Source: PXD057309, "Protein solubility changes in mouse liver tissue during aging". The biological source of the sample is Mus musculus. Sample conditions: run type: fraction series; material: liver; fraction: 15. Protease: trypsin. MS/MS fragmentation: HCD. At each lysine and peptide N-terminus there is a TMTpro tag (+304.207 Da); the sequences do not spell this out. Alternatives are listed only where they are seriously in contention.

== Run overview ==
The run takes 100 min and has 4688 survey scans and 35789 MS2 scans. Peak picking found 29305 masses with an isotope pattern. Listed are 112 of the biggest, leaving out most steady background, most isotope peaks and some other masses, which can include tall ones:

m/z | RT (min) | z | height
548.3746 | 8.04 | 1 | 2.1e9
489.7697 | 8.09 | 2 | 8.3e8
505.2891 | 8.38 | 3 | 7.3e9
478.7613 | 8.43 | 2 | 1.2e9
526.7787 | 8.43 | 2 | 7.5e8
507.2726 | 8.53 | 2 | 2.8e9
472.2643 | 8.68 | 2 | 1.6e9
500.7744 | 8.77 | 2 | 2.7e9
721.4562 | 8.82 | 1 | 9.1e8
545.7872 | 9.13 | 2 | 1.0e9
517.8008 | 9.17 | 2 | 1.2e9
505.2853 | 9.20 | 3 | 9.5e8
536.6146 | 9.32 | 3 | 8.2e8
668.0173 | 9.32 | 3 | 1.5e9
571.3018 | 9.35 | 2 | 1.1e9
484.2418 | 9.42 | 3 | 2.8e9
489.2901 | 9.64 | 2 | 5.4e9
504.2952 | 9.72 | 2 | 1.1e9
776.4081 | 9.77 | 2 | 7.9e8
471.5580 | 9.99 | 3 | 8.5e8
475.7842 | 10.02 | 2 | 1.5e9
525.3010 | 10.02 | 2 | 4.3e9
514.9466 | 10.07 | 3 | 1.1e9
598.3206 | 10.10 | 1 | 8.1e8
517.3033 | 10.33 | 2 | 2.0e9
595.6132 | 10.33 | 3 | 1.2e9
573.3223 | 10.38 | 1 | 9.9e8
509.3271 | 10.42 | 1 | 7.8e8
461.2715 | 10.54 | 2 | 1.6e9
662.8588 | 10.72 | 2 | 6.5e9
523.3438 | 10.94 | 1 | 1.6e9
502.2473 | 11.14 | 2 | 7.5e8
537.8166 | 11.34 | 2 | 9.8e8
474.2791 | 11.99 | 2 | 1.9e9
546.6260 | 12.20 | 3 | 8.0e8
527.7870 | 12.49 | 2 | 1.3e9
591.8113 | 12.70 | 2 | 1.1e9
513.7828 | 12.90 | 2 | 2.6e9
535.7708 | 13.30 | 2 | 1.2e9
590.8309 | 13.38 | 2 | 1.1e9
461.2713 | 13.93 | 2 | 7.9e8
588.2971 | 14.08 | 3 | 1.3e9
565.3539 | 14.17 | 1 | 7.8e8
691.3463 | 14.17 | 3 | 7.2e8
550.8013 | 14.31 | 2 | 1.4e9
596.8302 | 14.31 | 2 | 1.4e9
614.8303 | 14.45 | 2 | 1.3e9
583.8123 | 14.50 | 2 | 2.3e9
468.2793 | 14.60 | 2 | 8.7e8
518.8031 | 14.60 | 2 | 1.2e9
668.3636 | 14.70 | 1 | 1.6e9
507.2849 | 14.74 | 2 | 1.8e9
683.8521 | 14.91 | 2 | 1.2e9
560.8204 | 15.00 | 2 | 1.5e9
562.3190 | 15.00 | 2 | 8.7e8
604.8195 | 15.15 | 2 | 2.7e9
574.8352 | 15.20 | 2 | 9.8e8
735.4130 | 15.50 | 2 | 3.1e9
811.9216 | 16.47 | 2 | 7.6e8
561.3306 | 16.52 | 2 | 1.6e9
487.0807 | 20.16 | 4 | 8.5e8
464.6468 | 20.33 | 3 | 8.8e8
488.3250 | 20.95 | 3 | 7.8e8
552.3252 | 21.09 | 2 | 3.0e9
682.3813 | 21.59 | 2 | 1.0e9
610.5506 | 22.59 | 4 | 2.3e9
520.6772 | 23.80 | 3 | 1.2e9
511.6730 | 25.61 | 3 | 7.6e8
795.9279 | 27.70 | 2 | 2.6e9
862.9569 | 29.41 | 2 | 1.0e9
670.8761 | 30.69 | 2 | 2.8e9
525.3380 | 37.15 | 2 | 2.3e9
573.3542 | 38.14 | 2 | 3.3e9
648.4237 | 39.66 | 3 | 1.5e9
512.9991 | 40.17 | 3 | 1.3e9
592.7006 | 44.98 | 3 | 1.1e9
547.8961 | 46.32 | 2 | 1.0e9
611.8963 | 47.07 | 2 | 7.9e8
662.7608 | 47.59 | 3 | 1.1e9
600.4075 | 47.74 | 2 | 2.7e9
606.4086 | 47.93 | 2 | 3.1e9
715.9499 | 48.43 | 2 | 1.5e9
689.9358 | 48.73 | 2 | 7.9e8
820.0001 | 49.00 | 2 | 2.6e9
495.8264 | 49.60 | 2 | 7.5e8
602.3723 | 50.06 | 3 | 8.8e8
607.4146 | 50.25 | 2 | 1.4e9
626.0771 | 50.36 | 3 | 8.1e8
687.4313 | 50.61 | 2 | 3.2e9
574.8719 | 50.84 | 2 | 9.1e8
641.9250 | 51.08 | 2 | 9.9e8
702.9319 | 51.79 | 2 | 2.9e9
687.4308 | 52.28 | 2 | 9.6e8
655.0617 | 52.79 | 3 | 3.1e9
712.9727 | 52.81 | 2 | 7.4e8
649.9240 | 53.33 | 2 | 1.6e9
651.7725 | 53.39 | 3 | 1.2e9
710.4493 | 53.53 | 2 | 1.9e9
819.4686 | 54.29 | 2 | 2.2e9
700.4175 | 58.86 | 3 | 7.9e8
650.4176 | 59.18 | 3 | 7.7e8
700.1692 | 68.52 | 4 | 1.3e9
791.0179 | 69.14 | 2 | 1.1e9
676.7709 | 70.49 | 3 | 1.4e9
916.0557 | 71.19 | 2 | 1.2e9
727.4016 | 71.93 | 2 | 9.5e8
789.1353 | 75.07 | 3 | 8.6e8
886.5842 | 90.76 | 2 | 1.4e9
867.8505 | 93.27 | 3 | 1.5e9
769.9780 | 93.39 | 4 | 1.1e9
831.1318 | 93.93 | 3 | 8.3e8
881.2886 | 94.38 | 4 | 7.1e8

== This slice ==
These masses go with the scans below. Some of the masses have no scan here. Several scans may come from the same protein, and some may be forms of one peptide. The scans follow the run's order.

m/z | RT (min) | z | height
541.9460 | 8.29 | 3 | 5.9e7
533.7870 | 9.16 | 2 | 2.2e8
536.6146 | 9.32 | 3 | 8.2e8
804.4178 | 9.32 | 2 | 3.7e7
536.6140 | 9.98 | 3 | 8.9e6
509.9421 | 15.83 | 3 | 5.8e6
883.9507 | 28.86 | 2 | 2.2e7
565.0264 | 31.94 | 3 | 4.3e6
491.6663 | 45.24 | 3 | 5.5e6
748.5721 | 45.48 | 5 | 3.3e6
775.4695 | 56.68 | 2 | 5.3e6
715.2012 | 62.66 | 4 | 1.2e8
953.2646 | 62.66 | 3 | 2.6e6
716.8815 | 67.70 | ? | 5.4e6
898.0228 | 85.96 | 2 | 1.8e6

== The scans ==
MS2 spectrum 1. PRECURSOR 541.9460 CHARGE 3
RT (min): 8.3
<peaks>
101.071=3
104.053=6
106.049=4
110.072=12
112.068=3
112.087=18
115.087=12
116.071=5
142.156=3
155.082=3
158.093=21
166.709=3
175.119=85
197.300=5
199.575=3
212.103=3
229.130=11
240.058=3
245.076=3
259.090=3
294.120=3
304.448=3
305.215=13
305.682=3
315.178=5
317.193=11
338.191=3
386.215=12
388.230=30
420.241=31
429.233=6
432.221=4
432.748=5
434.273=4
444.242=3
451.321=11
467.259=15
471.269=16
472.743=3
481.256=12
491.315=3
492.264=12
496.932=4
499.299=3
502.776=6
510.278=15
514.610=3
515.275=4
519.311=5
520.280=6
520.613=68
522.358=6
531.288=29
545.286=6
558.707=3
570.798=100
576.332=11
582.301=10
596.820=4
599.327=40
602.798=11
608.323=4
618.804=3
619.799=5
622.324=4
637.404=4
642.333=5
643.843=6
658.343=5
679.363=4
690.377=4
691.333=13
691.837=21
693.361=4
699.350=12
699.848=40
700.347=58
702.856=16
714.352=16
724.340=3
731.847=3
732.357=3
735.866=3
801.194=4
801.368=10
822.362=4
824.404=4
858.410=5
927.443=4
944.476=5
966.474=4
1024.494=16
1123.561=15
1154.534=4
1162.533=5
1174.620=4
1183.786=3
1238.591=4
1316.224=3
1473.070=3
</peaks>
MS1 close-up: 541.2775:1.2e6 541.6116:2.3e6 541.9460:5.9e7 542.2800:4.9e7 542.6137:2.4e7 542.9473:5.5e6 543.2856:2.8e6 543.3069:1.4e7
Potential peptides:
1. DVGNRDQM[Oxidation]AAAR (almost certain)
Protein: Catenin alpha-1 (Ctnna1, P26231)
Annotation: 101.071 [imm. Q], 104.053 [imm. M], 112.087 [imm. R-NH3], 158.093 [y1-NH3], 175.119 [y1], 229.130 [y2-NH3], 305.215 [tag ion], 317.193 [y3], 388.230 [y4], 420.241 [b1], 471.269 [y5-CH4SO], 472.743 [b6-NH3(2+)], 481.256 [b6(2+)], 491.315 [a2], 519.311 [b2], 520.613 [p-CH4SO(3+)], 545.286 [b7(2+)], 570.798 [y11-CH4SO(2+)], 576.332 [b3], 599.327 [y6-CH4SO], 602.798 [y11(2+)], 618.804 [b8(2+)], 690.377 [b4], 714.352 [y7-CH4SO], 944.476 [b6-NH3]

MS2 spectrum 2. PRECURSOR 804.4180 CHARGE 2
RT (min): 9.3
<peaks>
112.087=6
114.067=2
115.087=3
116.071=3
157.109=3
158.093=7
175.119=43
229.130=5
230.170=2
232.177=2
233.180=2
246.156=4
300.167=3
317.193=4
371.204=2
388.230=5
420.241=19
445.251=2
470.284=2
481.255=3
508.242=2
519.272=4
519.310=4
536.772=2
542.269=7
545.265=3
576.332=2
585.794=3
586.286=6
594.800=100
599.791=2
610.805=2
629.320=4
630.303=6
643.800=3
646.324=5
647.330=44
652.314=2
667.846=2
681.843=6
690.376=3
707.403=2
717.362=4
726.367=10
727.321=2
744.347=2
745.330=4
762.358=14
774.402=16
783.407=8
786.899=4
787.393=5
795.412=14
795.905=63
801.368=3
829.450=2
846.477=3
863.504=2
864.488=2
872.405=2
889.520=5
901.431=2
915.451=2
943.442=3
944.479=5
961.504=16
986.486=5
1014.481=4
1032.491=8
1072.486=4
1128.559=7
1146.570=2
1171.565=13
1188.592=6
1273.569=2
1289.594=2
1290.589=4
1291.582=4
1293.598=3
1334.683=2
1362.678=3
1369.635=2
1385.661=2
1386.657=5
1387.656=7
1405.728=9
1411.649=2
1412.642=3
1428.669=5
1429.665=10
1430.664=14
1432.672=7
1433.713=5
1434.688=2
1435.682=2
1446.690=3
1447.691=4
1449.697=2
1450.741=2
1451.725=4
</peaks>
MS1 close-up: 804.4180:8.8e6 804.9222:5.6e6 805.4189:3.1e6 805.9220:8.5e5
Against scan 1, this peptide measures about 15.99 Da lighter. Recurring here: scan 1's b1, b2, b3, b4, b6(2+), y1, y3 and y4. Shifted by that mass, divided by the ion's charge: that scan's b8(2+) to 610.805, y11(2+) to 594.800.
Potential peptides:
1. DVGNRDQMAAAR (almost certain)
Protein: Catenin alpha-1 (Ctnna1, P26231)
Annotation: 112.087 [imm. R-NH3], 157.109 [y1-H2O], 158.093 [y1-NH3], 175.119 [y1], 229.130 [y2-NH3], 246.156 [y2], 300.167 [y3-NH3], 317.193 [y3], 371.204 [y4-NH3], 388.230 [y4], 420.241 [b1], 481.255 [b6(2+)], 508.242 [y9-NH3(2+)], 519.272 [y5], 519.310 [b2], 536.772 [b7-NH3(2+)], 545.265 [y10(2+)], 576.332 [b3], 585.794 [y11-H2O(2+)], 586.286 [y11-NH3(2+)], 594.800 [y11(2+)], 610.805 [b8(2+)], 630.303 [y6-NH3], 646.324 [b9(2+)], 647.330 [y6], 681.843 [b10(2+)], 690.376 [b4], 717.362 [b11(2+)], 744.347 [y7-H2O], 745.330 [y7-NH3], 762.358 [y7], 795.412 [p-H2O(2+)], 795.905 [p-NH3(2+)], 829.450 [b5-NH3], 846.477 [b5], 901.431 [y8-NH3], 944.479 [b6-NH3], 961.504 [b6], 1171.565 [y11-NH3], 1188.592 [y11], 1334.683 [a10], 1362.678 [b10], 1405.728 [a11], 1433.713 [b11]

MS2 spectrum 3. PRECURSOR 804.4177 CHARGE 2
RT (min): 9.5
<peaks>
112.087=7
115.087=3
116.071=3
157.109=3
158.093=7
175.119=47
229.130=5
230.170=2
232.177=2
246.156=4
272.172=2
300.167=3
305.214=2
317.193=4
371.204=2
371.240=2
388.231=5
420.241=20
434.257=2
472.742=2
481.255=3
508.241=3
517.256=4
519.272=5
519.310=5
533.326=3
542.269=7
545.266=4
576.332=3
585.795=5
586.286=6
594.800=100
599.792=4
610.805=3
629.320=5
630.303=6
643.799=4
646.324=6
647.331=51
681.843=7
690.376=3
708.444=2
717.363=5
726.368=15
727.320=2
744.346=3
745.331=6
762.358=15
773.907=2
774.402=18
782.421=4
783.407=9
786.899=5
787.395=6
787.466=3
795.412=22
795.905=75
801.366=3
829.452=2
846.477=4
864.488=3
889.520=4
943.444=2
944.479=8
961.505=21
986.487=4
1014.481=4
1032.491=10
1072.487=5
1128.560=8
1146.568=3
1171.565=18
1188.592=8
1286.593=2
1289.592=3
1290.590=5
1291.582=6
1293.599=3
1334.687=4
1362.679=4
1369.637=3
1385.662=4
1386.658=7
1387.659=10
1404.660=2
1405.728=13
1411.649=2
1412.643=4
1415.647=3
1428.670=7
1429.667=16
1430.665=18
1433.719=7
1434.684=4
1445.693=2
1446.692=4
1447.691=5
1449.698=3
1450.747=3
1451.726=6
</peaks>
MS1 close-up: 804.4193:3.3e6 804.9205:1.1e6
Same precursor as scan 2 and at about the same time. Recurring here: scan 2's y3, y4, y5, y6, y7, y10(2+), y11 and y11(2+).
Potential peptides:
1. DVGNRDQMAAAR (almost certain)
Protein: Catenin alpha-1 (Ctnna1, P26231)
Annotation: 112.087 [imm. R-NH3], 157.109 [y1-H2O], 158.093 [y1-NH3], 175.119 [y1], 229.130 [y2-NH3], 246.156 [y2], 300.167 [y3-NH3], 305.214 [tag ion], 317.193 [y3], 371.204 [y4-NH3], 388.231 [y4], 420.241 [b1], 472.742 [b6-NH3(2+)], 481.255 [b6(2+)], 508.241 [y9-NH3(2+)], 519.272 [y5], 519.310 [b2], 545.266 [y10(2+)], 576.332 [b3], 585.795 [y11-H2O(2+)], 586.286 [y11-NH3(2+)], 594.800 [y11(2+)], 610.805 [b8(2+)], 630.303 [y6-NH3], 646.324 [b9(2+)], 647.331 [y6], 681.843 [b10(2+)], 690.376 [b4], 717.363 [b11(2+)], 744.346 [y7-H2O], 745.331 [y7-NH3], 762.358 [y7], 795.412 [p-H2O(2+)], 795.905 [p-NH3(2+)], 829.452 [b5-NH3], 846.477 [b5], 944.479 [b6-NH3], 961.505 [b6], 1072.487 [y10-NH3], 1171.565 [y11-NH3], 1188.592 [y11], 1334.687 [a10], 1362.679 [b10], 1405.728 [a11], 1433.719 [b11]

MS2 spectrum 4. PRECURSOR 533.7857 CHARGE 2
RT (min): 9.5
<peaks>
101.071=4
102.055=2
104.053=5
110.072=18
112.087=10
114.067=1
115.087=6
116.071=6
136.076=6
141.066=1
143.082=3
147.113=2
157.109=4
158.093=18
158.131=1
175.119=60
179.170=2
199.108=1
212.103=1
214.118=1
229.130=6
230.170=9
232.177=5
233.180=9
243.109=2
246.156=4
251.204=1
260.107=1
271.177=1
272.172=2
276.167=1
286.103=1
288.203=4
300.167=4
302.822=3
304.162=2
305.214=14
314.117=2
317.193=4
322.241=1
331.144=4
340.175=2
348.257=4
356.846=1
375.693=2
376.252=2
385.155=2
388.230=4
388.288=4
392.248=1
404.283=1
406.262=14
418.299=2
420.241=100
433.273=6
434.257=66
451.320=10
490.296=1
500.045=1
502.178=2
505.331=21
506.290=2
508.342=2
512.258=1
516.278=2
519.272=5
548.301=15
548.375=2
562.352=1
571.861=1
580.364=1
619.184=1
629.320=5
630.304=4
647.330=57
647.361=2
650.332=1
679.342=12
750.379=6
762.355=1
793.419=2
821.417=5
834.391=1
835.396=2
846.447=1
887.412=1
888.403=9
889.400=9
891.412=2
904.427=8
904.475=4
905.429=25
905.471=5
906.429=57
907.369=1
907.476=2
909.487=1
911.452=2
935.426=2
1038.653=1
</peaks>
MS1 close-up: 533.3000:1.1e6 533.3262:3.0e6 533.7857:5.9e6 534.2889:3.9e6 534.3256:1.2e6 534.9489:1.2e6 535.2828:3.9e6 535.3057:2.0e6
Compared with scan 3, the neutral mass is about 541.26 Da lighter. Recurring here: that scan's b1, y1, y2, y3, y4, y5 and y6. Moved by the same mass: scan 3's b10 to 821.417 (b5 here).
Potential peptides:
1. DQMAAAR (almost certain)
Protein: Catenin alpha-1 (Ctnna1, P26231)
Annotation: 101.071 [imm. Q], 104.053 [imm. M], 112.087 [imm. R-NH3], 115.087 [internal AA-CO], 143.082 [internal AA], 157.109 [y1-H2O], 158.093 [y1-NH3], 175.119 [y1], 214.118 [internal AAA], 229.130 [y2-NH3], 246.156 [y2], 260.107 [internal QM], 300.167 [y3-NH3], 305.214 [tag ion], 317.193 [y3], 331.144 [internal QMA], 388.230 [y4], 392.248 [a1], 420.241 [b1], 519.272 [y5], 548.301 [b2], 630.304 [y6-NH3], 647.330 [y6], 679.342 [b3], 750.379 [b4], 793.419 [a5], 821.417 [b5]

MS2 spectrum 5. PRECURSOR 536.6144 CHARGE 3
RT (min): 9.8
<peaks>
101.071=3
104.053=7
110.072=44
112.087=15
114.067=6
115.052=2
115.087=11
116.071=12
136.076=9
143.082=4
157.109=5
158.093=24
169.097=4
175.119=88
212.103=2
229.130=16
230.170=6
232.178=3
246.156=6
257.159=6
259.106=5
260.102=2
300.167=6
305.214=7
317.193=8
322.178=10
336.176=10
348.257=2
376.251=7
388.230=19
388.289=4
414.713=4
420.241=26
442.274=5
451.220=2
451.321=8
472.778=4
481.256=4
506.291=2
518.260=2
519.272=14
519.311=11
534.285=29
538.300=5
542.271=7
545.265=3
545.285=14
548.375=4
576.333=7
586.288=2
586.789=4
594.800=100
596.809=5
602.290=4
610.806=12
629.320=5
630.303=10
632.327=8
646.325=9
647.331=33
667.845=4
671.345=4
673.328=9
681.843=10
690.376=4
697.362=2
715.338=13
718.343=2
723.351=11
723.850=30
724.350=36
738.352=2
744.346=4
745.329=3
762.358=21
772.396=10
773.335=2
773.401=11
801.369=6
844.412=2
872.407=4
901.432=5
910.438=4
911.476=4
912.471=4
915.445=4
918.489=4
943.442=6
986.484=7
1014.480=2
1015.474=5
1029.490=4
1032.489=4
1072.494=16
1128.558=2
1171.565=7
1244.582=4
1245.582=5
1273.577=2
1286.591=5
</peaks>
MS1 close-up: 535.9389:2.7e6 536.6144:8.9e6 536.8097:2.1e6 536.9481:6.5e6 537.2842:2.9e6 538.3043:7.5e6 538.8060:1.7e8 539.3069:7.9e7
Same neutral mass as scan 2, at another charge. The peaks in common include scan 2's y2, y3, y4, y5, y6, y7, y10(2+) and y11(2+).
Potential peptides:
1. DVGNRDQMAAAR (almost certain)
Protein: Catenin alpha-1 (Ctnna1, P26231)
Annotation: 101.071 [imm. Q], 104.053 [imm. M], 112.087 [imm. R-NH3], 115.087 [internal AA-CO], 143.082 [internal AA], 157.109 [y1-H2O], 158.093 [y1-NH3], 175.119 [y1], 229.130 [y2-NH3], 246.156 [y2], 300.167 [y3-NH3], 305.214 [tag ion], 317.193 [y3], 388.230 [y4], 420.241 [b1], 451.220 [y8-NH3(2+)], 481.256 [b6(2+)], 519.272 [y5], 519.311 [b2], 545.265 [y10(2+)], 545.285 [b7(2+)], 576.333 [b3], 586.288 [y11-NH3(2+)], 594.800 [y11(2+)], 602.290 [b8-NH3(2+)], 610.806 [b8(2+)], 630.303 [y6-NH3], 646.325 [b9(2+)], 647.331 [y6], 673.328 [b10-NH3(2+)], 681.843 [b10(2+)], 690.376 [b4], 744.346 [y7-H2O], 745.329 [y7-NH3], 762.358 [y7], 901.432 [y8-NH3], 1015.474 [y9-NH3], 1072.494 [y10-NH3], 1171.565 [y11-NH3]

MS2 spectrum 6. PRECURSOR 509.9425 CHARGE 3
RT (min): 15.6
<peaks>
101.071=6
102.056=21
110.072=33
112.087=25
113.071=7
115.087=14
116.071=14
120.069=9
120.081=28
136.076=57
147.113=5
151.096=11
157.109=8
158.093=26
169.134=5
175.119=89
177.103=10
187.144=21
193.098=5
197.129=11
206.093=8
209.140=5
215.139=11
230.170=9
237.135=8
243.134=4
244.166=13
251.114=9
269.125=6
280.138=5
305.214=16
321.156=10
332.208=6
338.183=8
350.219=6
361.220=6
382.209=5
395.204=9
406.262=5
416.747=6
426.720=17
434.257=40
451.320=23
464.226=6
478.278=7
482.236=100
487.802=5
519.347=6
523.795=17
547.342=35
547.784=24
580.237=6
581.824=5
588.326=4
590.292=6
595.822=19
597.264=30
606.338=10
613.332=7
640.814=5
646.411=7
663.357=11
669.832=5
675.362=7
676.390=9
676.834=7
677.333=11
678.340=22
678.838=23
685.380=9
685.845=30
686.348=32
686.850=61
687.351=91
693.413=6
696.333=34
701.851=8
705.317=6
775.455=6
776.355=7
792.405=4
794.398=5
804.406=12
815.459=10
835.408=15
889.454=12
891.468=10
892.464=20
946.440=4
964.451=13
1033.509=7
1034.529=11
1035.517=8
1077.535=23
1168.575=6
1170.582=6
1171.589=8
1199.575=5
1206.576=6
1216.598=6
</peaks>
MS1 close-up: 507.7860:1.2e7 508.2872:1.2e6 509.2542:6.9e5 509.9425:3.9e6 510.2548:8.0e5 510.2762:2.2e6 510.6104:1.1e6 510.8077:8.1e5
Potential peptides:
1. ELERVDSGYR (almost certain)
Protein: Glutaryl-CoA dehydrogenase, mitochondrial (Gcdh, Q60759)
Annotation: 102.056 [imm. E], 112.087 [imm. R-NH3], 136.076 [imm. Y], 157.109 [y1-H2O], 158.093 [y1-NH3], 175.119 [y1], 215.139 [internal LE-CO], 243.134 [internal LE], 305.214 [tag ion], 321.156 [y2-NH3], 338.183 [y2], 395.204 [y3], 406.262 [a1], 416.747 [b4(2+)], 426.720 [y7(2+)], 434.257 [b1], 464.226 [y4-H2O], 482.236 [y4], 519.347 [a2], 523.795 [b6(2+)], 547.342 [b2], 547.784 [y9(2+)], 580.237 [y5-NH3], 595.822 [b8(2+)], 597.264 [y5], 676.390 [b3], 696.333 [y6], 815.459 [b4-NH3], 835.408 [y7-NH3], 964.451 [y8-NH3], 1077.535 [y9-NH3]

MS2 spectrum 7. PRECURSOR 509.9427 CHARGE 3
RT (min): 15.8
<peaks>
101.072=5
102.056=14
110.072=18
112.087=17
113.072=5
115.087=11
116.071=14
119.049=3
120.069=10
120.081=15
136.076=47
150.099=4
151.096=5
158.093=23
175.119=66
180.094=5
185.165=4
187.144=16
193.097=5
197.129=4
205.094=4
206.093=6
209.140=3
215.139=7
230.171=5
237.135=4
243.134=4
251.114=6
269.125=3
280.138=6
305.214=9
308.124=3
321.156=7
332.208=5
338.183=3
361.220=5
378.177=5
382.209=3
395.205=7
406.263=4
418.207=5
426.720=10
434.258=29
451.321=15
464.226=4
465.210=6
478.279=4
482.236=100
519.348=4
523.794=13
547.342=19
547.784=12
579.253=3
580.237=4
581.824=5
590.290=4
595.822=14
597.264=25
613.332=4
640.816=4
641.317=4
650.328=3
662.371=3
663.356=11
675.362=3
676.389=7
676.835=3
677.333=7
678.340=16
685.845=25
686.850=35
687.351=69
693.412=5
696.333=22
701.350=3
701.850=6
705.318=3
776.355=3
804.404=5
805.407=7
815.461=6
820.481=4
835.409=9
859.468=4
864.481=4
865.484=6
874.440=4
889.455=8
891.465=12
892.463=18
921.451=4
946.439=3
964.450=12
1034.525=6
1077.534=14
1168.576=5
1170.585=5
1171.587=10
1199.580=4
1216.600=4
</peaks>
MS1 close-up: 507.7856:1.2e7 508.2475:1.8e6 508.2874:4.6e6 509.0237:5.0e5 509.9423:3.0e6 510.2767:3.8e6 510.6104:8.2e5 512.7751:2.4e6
The same precursor as scan 6 and at about the same time. Recurring here: that scan's y1, y2, y3, y4, y5, y6, y7(2+) and y9(2+).
Potential peptides:
1. ELERVDSGYR (almost certain)
Protein: Glutaryl-CoA dehydrogenase, mitochondrial (Gcdh, Q60759)
Annotation: 102.056 [imm. E], 112.087 [imm. R-NH3], 136.076 [imm. Y], 158.093 [y1-NH3], 175.119 [y1], 215.139 [internal LE-CO], 243.134 [internal LE], 305.214 [tag ion], 308.124 [internal SGY], 321.156 [y2-NH3], 338.183 [y2], 378.177 [y3-NH3], 395.205 [y3], 406.263 [a1], 418.207 [y7-NH3(2+)], 426.720 [y7(2+)], 434.258 [b1], 464.226 [y4-H2O], 465.210 [y4-NH3], 482.236 [y4], 519.348 [a2], 523.794 [b6(2+)], 547.342 [b2], 547.784 [y9(2+)], 579.253 [y5-H2O], 580.237 [y5-NH3], 595.822 [b8(2+)], 597.264 [y5], 676.389 [b3], 696.333 [y6], 815.461 [b4-NH3], 835.409 [y7-NH3], 964.450 [y8-NH3], 1077.534 [y9-NH3]

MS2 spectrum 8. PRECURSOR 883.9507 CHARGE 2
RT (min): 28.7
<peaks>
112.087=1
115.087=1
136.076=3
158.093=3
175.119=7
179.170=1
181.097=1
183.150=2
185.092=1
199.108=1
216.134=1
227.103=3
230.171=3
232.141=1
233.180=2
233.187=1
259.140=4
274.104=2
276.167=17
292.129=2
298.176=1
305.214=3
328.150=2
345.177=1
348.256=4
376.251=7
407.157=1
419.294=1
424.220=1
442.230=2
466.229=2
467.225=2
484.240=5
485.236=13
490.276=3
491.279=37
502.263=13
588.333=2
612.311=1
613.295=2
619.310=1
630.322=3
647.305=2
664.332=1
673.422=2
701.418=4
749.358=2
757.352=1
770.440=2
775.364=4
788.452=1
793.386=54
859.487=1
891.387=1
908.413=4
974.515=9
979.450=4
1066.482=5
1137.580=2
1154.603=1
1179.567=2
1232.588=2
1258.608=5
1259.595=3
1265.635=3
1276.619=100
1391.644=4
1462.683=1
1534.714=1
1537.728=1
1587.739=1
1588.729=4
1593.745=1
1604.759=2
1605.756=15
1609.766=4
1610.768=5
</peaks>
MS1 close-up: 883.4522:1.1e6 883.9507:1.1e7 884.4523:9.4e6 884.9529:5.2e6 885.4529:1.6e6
Potential peptides:
1. ADPLSADYQPETR (almost certain)
Protein: Heparan-alpha-glucosaminide N-acetyltransferase (Hgsnat, Q3UDW8)
Annotation: 112.087 [imm. R-NH3], 136.076 [imm. Y], 158.093 [y1-NH3], 175.119 [y1], 199.108 [internal PE-CO], 227.103 [internal PE], 259.140 [y2-NH3], 274.104 [internal SAD], 276.167 [y2], 292.129 [internal YQ], 298.176 [internal PLS], 305.214 [tag ion], 328.150 [internal PET], 348.256 [a1], 376.251 [b1], 407.157 [internal DYQ], 484.240 [internal PLSAD], 485.236 [y4-NH3], 491.279 [b2], 502.263 [y4], 588.333 [b3], 612.311 [y5-H2O], 613.295 [y5-NH3], 630.322 [y5], 647.305 [internal PLSADY], 673.422 [a4], 701.418 [b4], 770.440 [b5-H2O], 788.452 [b5], 793.386 [y6], 859.487 [b6], 891.387 [y7-NH3], 908.413 [y7], 974.515 [b7], 979.450 [y8], 1066.482 [y9], 1137.580 [b8], 1179.567 [y10], 1258.608 [y11-H2O], 1259.595 [y11-NH3], 1265.635 [b9], 1276.619 [y11], 1391.644 [y12]

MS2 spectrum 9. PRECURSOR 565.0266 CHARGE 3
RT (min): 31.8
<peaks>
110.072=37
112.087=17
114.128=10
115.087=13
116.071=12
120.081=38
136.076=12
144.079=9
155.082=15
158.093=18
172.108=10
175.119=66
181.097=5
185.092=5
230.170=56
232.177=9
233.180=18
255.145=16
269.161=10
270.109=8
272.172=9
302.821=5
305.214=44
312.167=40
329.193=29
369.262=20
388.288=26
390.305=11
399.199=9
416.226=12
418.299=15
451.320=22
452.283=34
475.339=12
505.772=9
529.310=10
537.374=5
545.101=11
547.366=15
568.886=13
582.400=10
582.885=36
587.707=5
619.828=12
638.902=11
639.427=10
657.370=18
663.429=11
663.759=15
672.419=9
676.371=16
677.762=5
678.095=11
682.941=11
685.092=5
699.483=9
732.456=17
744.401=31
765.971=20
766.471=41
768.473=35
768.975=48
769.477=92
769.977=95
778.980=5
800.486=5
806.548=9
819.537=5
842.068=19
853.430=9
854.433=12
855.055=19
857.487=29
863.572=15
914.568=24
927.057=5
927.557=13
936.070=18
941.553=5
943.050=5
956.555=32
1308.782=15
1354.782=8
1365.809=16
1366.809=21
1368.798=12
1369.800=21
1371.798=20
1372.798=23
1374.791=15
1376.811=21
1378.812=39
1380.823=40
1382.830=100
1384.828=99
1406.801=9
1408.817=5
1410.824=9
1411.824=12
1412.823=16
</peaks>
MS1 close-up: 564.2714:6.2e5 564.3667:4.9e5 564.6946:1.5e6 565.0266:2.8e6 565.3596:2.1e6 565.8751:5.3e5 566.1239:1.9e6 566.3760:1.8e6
Potential peptides:
1. KVLSGALSPGR (almost certain)
Protein: Methylmalonic aciduria type A homolog, mitochondrial (Mmaa, Q8C7H1)
Annotation: 112.087 [imm. R-NH3], 158.093 [y1-NH3], 175.119 [y1], 305.214 [tag ion], 312.167 [y3-NH3], 329.193 [y3], 369.262 [b1(2+)], 399.199 [y4-NH3], 416.226 [y4], 475.339 [b3(2+)], 529.310 [y5], 547.366 [b5(2+)], 582.885 [b6(2+)], 639.427 [b7(2+)], 657.370 [y7], 682.941 [b8(2+)], 744.401 [y8], 857.487 [y9], 956.555 [y10]

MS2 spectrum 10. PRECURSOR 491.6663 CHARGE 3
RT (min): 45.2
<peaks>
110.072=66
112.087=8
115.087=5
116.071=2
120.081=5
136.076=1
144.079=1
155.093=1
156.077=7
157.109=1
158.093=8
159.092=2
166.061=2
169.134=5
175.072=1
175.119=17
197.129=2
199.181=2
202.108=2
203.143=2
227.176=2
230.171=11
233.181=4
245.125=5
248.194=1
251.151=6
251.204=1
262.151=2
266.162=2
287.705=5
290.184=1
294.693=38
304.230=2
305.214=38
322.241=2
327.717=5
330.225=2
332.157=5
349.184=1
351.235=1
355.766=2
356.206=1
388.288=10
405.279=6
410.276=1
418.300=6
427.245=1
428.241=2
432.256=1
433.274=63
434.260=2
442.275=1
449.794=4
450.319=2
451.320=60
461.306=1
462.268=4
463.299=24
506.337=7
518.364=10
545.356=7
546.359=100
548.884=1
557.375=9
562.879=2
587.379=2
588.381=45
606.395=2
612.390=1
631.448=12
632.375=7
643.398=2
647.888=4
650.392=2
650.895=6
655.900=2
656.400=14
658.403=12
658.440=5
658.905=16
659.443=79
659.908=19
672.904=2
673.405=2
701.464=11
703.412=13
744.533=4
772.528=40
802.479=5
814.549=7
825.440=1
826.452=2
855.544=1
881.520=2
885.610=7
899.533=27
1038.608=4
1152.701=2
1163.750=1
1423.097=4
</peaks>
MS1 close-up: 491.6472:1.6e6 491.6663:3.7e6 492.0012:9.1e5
Potential peptides:
1. QLILLHK (almost certain)
Protein: Patatin-like phospholipase domain-containing protein 7 (Pnpla7, A2AJ88)
Annotation: 110.072 [imm. H], 199.181 [internal LI-CO], 227.176 [internal LI], 251.151 [internal LH], 294.693 [y2(2+)], 305.214 [tag ion], 351.235 [y3(2+)], 405.279 [a1], 433.274 [b1], 451.320 [y1], 518.364 [a2], 546.359 [b2], 588.381 [y2], 631.448 [a3], 659.443 [b3], 701.464 [y3], 744.533 [a4], 772.528 [b4], 814.549 [y4], 885.610 [b5]
Another precursor seems to contribute: LRPVAGLLSSR/3 at m/z 491.65, with 175.119 [y1], 262.151 [y2], 349.184 [y3], 462.268 [y4], 632.375 [y6], 703.412 [y7], 802.479 [y8], 899.533 [y9]

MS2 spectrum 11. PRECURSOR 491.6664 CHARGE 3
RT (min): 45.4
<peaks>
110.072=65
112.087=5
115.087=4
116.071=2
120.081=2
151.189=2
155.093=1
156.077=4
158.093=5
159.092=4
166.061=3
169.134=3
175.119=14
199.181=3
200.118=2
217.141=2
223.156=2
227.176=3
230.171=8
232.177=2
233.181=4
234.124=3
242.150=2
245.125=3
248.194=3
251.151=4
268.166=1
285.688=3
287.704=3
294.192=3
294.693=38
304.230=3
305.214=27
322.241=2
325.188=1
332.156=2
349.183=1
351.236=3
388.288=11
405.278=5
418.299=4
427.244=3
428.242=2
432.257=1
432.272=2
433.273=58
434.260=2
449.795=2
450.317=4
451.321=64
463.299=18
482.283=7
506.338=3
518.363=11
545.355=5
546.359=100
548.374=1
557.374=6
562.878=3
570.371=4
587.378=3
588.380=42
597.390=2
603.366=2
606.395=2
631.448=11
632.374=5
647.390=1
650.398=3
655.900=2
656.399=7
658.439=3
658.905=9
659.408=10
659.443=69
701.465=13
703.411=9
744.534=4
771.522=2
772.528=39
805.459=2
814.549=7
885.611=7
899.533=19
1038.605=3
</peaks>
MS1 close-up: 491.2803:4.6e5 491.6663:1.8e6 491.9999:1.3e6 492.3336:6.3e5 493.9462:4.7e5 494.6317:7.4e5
Same precursor as scan 10 and at about the same time. Recurring here: scan 10's b4, b5, y1, y2, y2(2+), y3, y3(2+) and y4.
Potential peptides:
1. QLILLHK (almost certain)
Protein: Patatin-like phospholipase domain-containing protein 7 (Pnpla7, A2AJ88)
Annotation: 110.072 [imm. H], 199.181 [internal LI-CO], 223.156 [internal LH-CO], 227.176 [internal LI], 251.151 [internal LH], 294.693 [y2(2+)], 305.214 [tag ion], 351.236 [y3(2+)], 405.278 [a1], 433.273 [b1], 451.321 [y1], 518.363 [a2], 546.359 [b2], 570.371 [y2-H2O], 588.380 [y2], 631.448 [a3], 659.443 [b3], 701.465 [y3], 744.534 [a4], 772.528 [b4], 814.549 [y4], 885.611 [b5]
Another precursor seems to contribute: LRPVAGLLSSR/3 at m/z 491.65, with 175.119 [y1], 349.183 [y3], 632.374 [y6], 703.411 [y7], 899.533 [y9]

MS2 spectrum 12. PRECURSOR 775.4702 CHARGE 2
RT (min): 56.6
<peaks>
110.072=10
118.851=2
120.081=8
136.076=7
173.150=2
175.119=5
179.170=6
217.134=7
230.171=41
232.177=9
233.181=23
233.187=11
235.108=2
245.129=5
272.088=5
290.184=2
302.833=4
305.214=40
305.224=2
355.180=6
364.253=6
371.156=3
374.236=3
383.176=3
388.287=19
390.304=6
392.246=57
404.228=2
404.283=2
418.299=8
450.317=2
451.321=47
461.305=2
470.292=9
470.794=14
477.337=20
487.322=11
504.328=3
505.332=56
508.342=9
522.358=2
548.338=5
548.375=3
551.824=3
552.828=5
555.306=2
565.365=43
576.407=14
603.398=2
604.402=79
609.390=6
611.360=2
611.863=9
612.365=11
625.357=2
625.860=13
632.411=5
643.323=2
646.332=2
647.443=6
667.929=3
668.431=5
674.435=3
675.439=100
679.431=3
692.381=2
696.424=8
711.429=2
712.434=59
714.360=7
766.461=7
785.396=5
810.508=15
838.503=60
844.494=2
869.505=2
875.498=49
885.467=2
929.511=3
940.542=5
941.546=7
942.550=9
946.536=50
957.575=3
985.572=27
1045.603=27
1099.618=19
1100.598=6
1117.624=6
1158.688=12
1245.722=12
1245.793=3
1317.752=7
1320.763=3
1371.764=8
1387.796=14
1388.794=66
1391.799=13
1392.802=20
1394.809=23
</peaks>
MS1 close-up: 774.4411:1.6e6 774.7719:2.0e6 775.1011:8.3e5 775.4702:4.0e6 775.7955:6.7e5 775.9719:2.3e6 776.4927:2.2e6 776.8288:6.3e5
Potential peptides:
1. SIVAYFNK (almost certain)
Protein: Unconventional myosin-VIIa (Myo7a, P97479)
Annotation: 120.081 [imm. F], 136.076 [imm. Y], 235.108 [internal AY], 305.214 [tag ion], 364.253 [a1], 392.246 [b1], 451.321 [y1], 477.337 [a2], 487.322 [b2-H2O], 505.332 [b2], 548.338 [y2-NH3], 565.365 [y2], 576.407 [a3], 604.402 [b3], 647.443 [a4], 675.439 [b4], 712.434 [y3], 766.461 [p-H2O(2+)], 810.508 [a5], 838.503 [b5], 875.498 [y4], 929.511 [y5-NH3], 946.536 [y5], 957.575 [a6], 985.572 [b6], 1045.603 [y6], 1099.618 [b7], 1158.688 [y7]

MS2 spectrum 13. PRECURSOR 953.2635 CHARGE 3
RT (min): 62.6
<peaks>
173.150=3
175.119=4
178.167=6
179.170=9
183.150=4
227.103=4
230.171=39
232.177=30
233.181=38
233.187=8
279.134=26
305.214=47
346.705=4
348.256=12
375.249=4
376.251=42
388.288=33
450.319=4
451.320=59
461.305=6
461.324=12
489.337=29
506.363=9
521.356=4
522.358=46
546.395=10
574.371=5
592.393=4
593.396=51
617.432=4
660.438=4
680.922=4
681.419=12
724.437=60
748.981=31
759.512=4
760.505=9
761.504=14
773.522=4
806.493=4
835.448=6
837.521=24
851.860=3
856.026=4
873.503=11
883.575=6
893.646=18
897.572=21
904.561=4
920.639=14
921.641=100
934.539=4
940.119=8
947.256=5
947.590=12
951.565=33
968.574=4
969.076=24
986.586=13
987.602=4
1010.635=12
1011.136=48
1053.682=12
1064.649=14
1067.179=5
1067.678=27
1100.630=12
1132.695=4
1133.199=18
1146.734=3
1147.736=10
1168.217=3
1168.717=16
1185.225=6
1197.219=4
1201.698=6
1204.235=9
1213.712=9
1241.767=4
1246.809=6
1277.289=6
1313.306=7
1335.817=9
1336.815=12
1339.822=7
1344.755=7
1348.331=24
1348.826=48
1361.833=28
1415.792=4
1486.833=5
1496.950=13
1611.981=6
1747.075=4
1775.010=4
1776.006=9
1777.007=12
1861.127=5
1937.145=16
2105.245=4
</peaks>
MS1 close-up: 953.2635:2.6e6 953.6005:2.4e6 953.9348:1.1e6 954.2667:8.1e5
Potential peptides:
1. ALKPEVDKLNIMAAK (almost certain)
Protein: Catenin alpha-1 (Ctnna1, P26231)
Annotation: 227.103 [internal PE], 305.214 [tag ion], 348.256 [a1], 376.251 [b1], 451.320 [y1], 461.324 [b3(2+)], 489.337 [b2], 522.358 [y2], 546.395 [internal LK], 574.371 [b5(2+)], 593.396 [y3], 660.438 [internal KLN], 681.419 [b7(2+)], 724.437 [y4], 748.981 [y8(2+)], 773.522 [internal KLNI], 806.493 [y9(2+)], 837.521 [y5], 856.026 [y10(2+)], 873.503 [internal PEVDK], 893.646 [a3], 897.572 [b8(2+)], 921.641 [b3], 934.539 [y6-NH3], 947.256 [p-H2O(3+)], 947.590 [p-NH3(3+)], 951.565 [y6], 969.076 [y12(2+)], 986.586 [internal PEVDKL], 1011.136 [b10(2+)], 1064.649 [y7], 1067.678 [b11(2+)], 1133.199 [b12(2+)], 1147.736 [b5], 1168.717 [b13(2+)], 1185.225 [y13(2+)], 1204.235 [b14(2+)], 1241.767 [y14(2+)], 1246.809 [b6], 1361.833 [b7], 1496.950 [y8], 1611.981 [y9], 1937.145 [y12]

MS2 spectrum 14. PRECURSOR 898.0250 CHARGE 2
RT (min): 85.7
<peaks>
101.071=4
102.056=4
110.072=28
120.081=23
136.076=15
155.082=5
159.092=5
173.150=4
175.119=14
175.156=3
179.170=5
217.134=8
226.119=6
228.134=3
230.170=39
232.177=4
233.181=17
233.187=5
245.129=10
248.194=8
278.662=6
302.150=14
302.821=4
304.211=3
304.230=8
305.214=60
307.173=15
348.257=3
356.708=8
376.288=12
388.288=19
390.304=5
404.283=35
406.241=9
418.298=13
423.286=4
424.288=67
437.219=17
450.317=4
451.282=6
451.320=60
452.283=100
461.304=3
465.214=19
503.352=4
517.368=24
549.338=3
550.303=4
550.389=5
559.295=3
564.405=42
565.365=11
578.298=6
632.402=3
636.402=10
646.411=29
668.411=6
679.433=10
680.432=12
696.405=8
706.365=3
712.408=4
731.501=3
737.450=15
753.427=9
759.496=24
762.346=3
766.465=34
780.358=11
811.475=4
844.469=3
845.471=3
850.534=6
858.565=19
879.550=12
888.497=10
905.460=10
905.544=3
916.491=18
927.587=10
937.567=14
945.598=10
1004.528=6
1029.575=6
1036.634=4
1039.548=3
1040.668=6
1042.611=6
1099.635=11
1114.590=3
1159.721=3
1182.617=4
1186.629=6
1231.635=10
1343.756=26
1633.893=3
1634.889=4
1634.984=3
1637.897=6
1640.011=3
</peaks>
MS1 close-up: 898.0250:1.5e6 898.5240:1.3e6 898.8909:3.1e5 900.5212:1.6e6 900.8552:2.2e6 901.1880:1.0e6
Potential peptides:
1. FPFGYISDLK (almost certain)
Protein: Leukocyte elastase inhibitor A (Serpinb1a, Q9D154) (or a close relative)
Annotation: 120.081 [imm. F], 136.076 [imm. Y], 302.150 [internal PFG], 305.214 [tag ion], 424.288 [a1], 451.320 [y1], 452.283 [b1], 465.214 [internal PFGY], 549.338 [b2], 564.405 [y2], 578.298 [internal PFGYI], 668.411 [a3], 679.433 [y3], 696.405 [b3], 753.427 [b4], 766.465 [y4], 879.550 [y5], 888.497 [a5], 916.491 [b5], 1029.575 [b6], 1042.611 [y6], 1099.635 [y7], 1231.635 [b8], 1343.756 [y9]

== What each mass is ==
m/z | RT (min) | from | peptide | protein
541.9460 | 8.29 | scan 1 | DVGNRDQM[Oxidation]AAAR | Ctnna1
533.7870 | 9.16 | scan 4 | DQMAAAR | Ctnna1
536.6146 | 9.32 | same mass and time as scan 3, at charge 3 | DVGNRDQMAAAR | Ctnna1
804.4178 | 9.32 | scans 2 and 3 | DVGNRDQMAAAR | Ctnna1
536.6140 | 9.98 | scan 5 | DVGNRDQMAAAR | Ctnna1
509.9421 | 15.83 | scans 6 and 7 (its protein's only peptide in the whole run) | ELERVDSGYR | Gcdh (rests on one peptide)
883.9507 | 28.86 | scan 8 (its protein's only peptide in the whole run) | ADPLSADYQPETR | Hgsnat (rests on one peptide)
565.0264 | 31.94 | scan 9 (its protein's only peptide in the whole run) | KVLSGALSPGR | Mmaa (rests on one peptide)
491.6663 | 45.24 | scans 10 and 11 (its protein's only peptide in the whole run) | QLILLHK | Pnpla7 (rests on one peptide)
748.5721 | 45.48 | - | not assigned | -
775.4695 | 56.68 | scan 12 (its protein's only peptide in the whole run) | SIVAYFNK | Myo7a (rests on one peptide)
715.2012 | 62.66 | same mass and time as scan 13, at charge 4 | ALKPEVDKLNIMAAK | Ctnna1
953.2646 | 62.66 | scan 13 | ALKPEVDKLNIMAAK | Ctnna1
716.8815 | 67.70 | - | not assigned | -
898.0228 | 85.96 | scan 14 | FPFGYISDLK | Serpinb1a (or a close relative)

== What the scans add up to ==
- Scans 1, 2, 3, 4, 5 and 13: 3 peptides of Catenin alpha-1 (Ctnna1, P26231). These scans cover residues 179-193 and 200-211 of its 906 residues.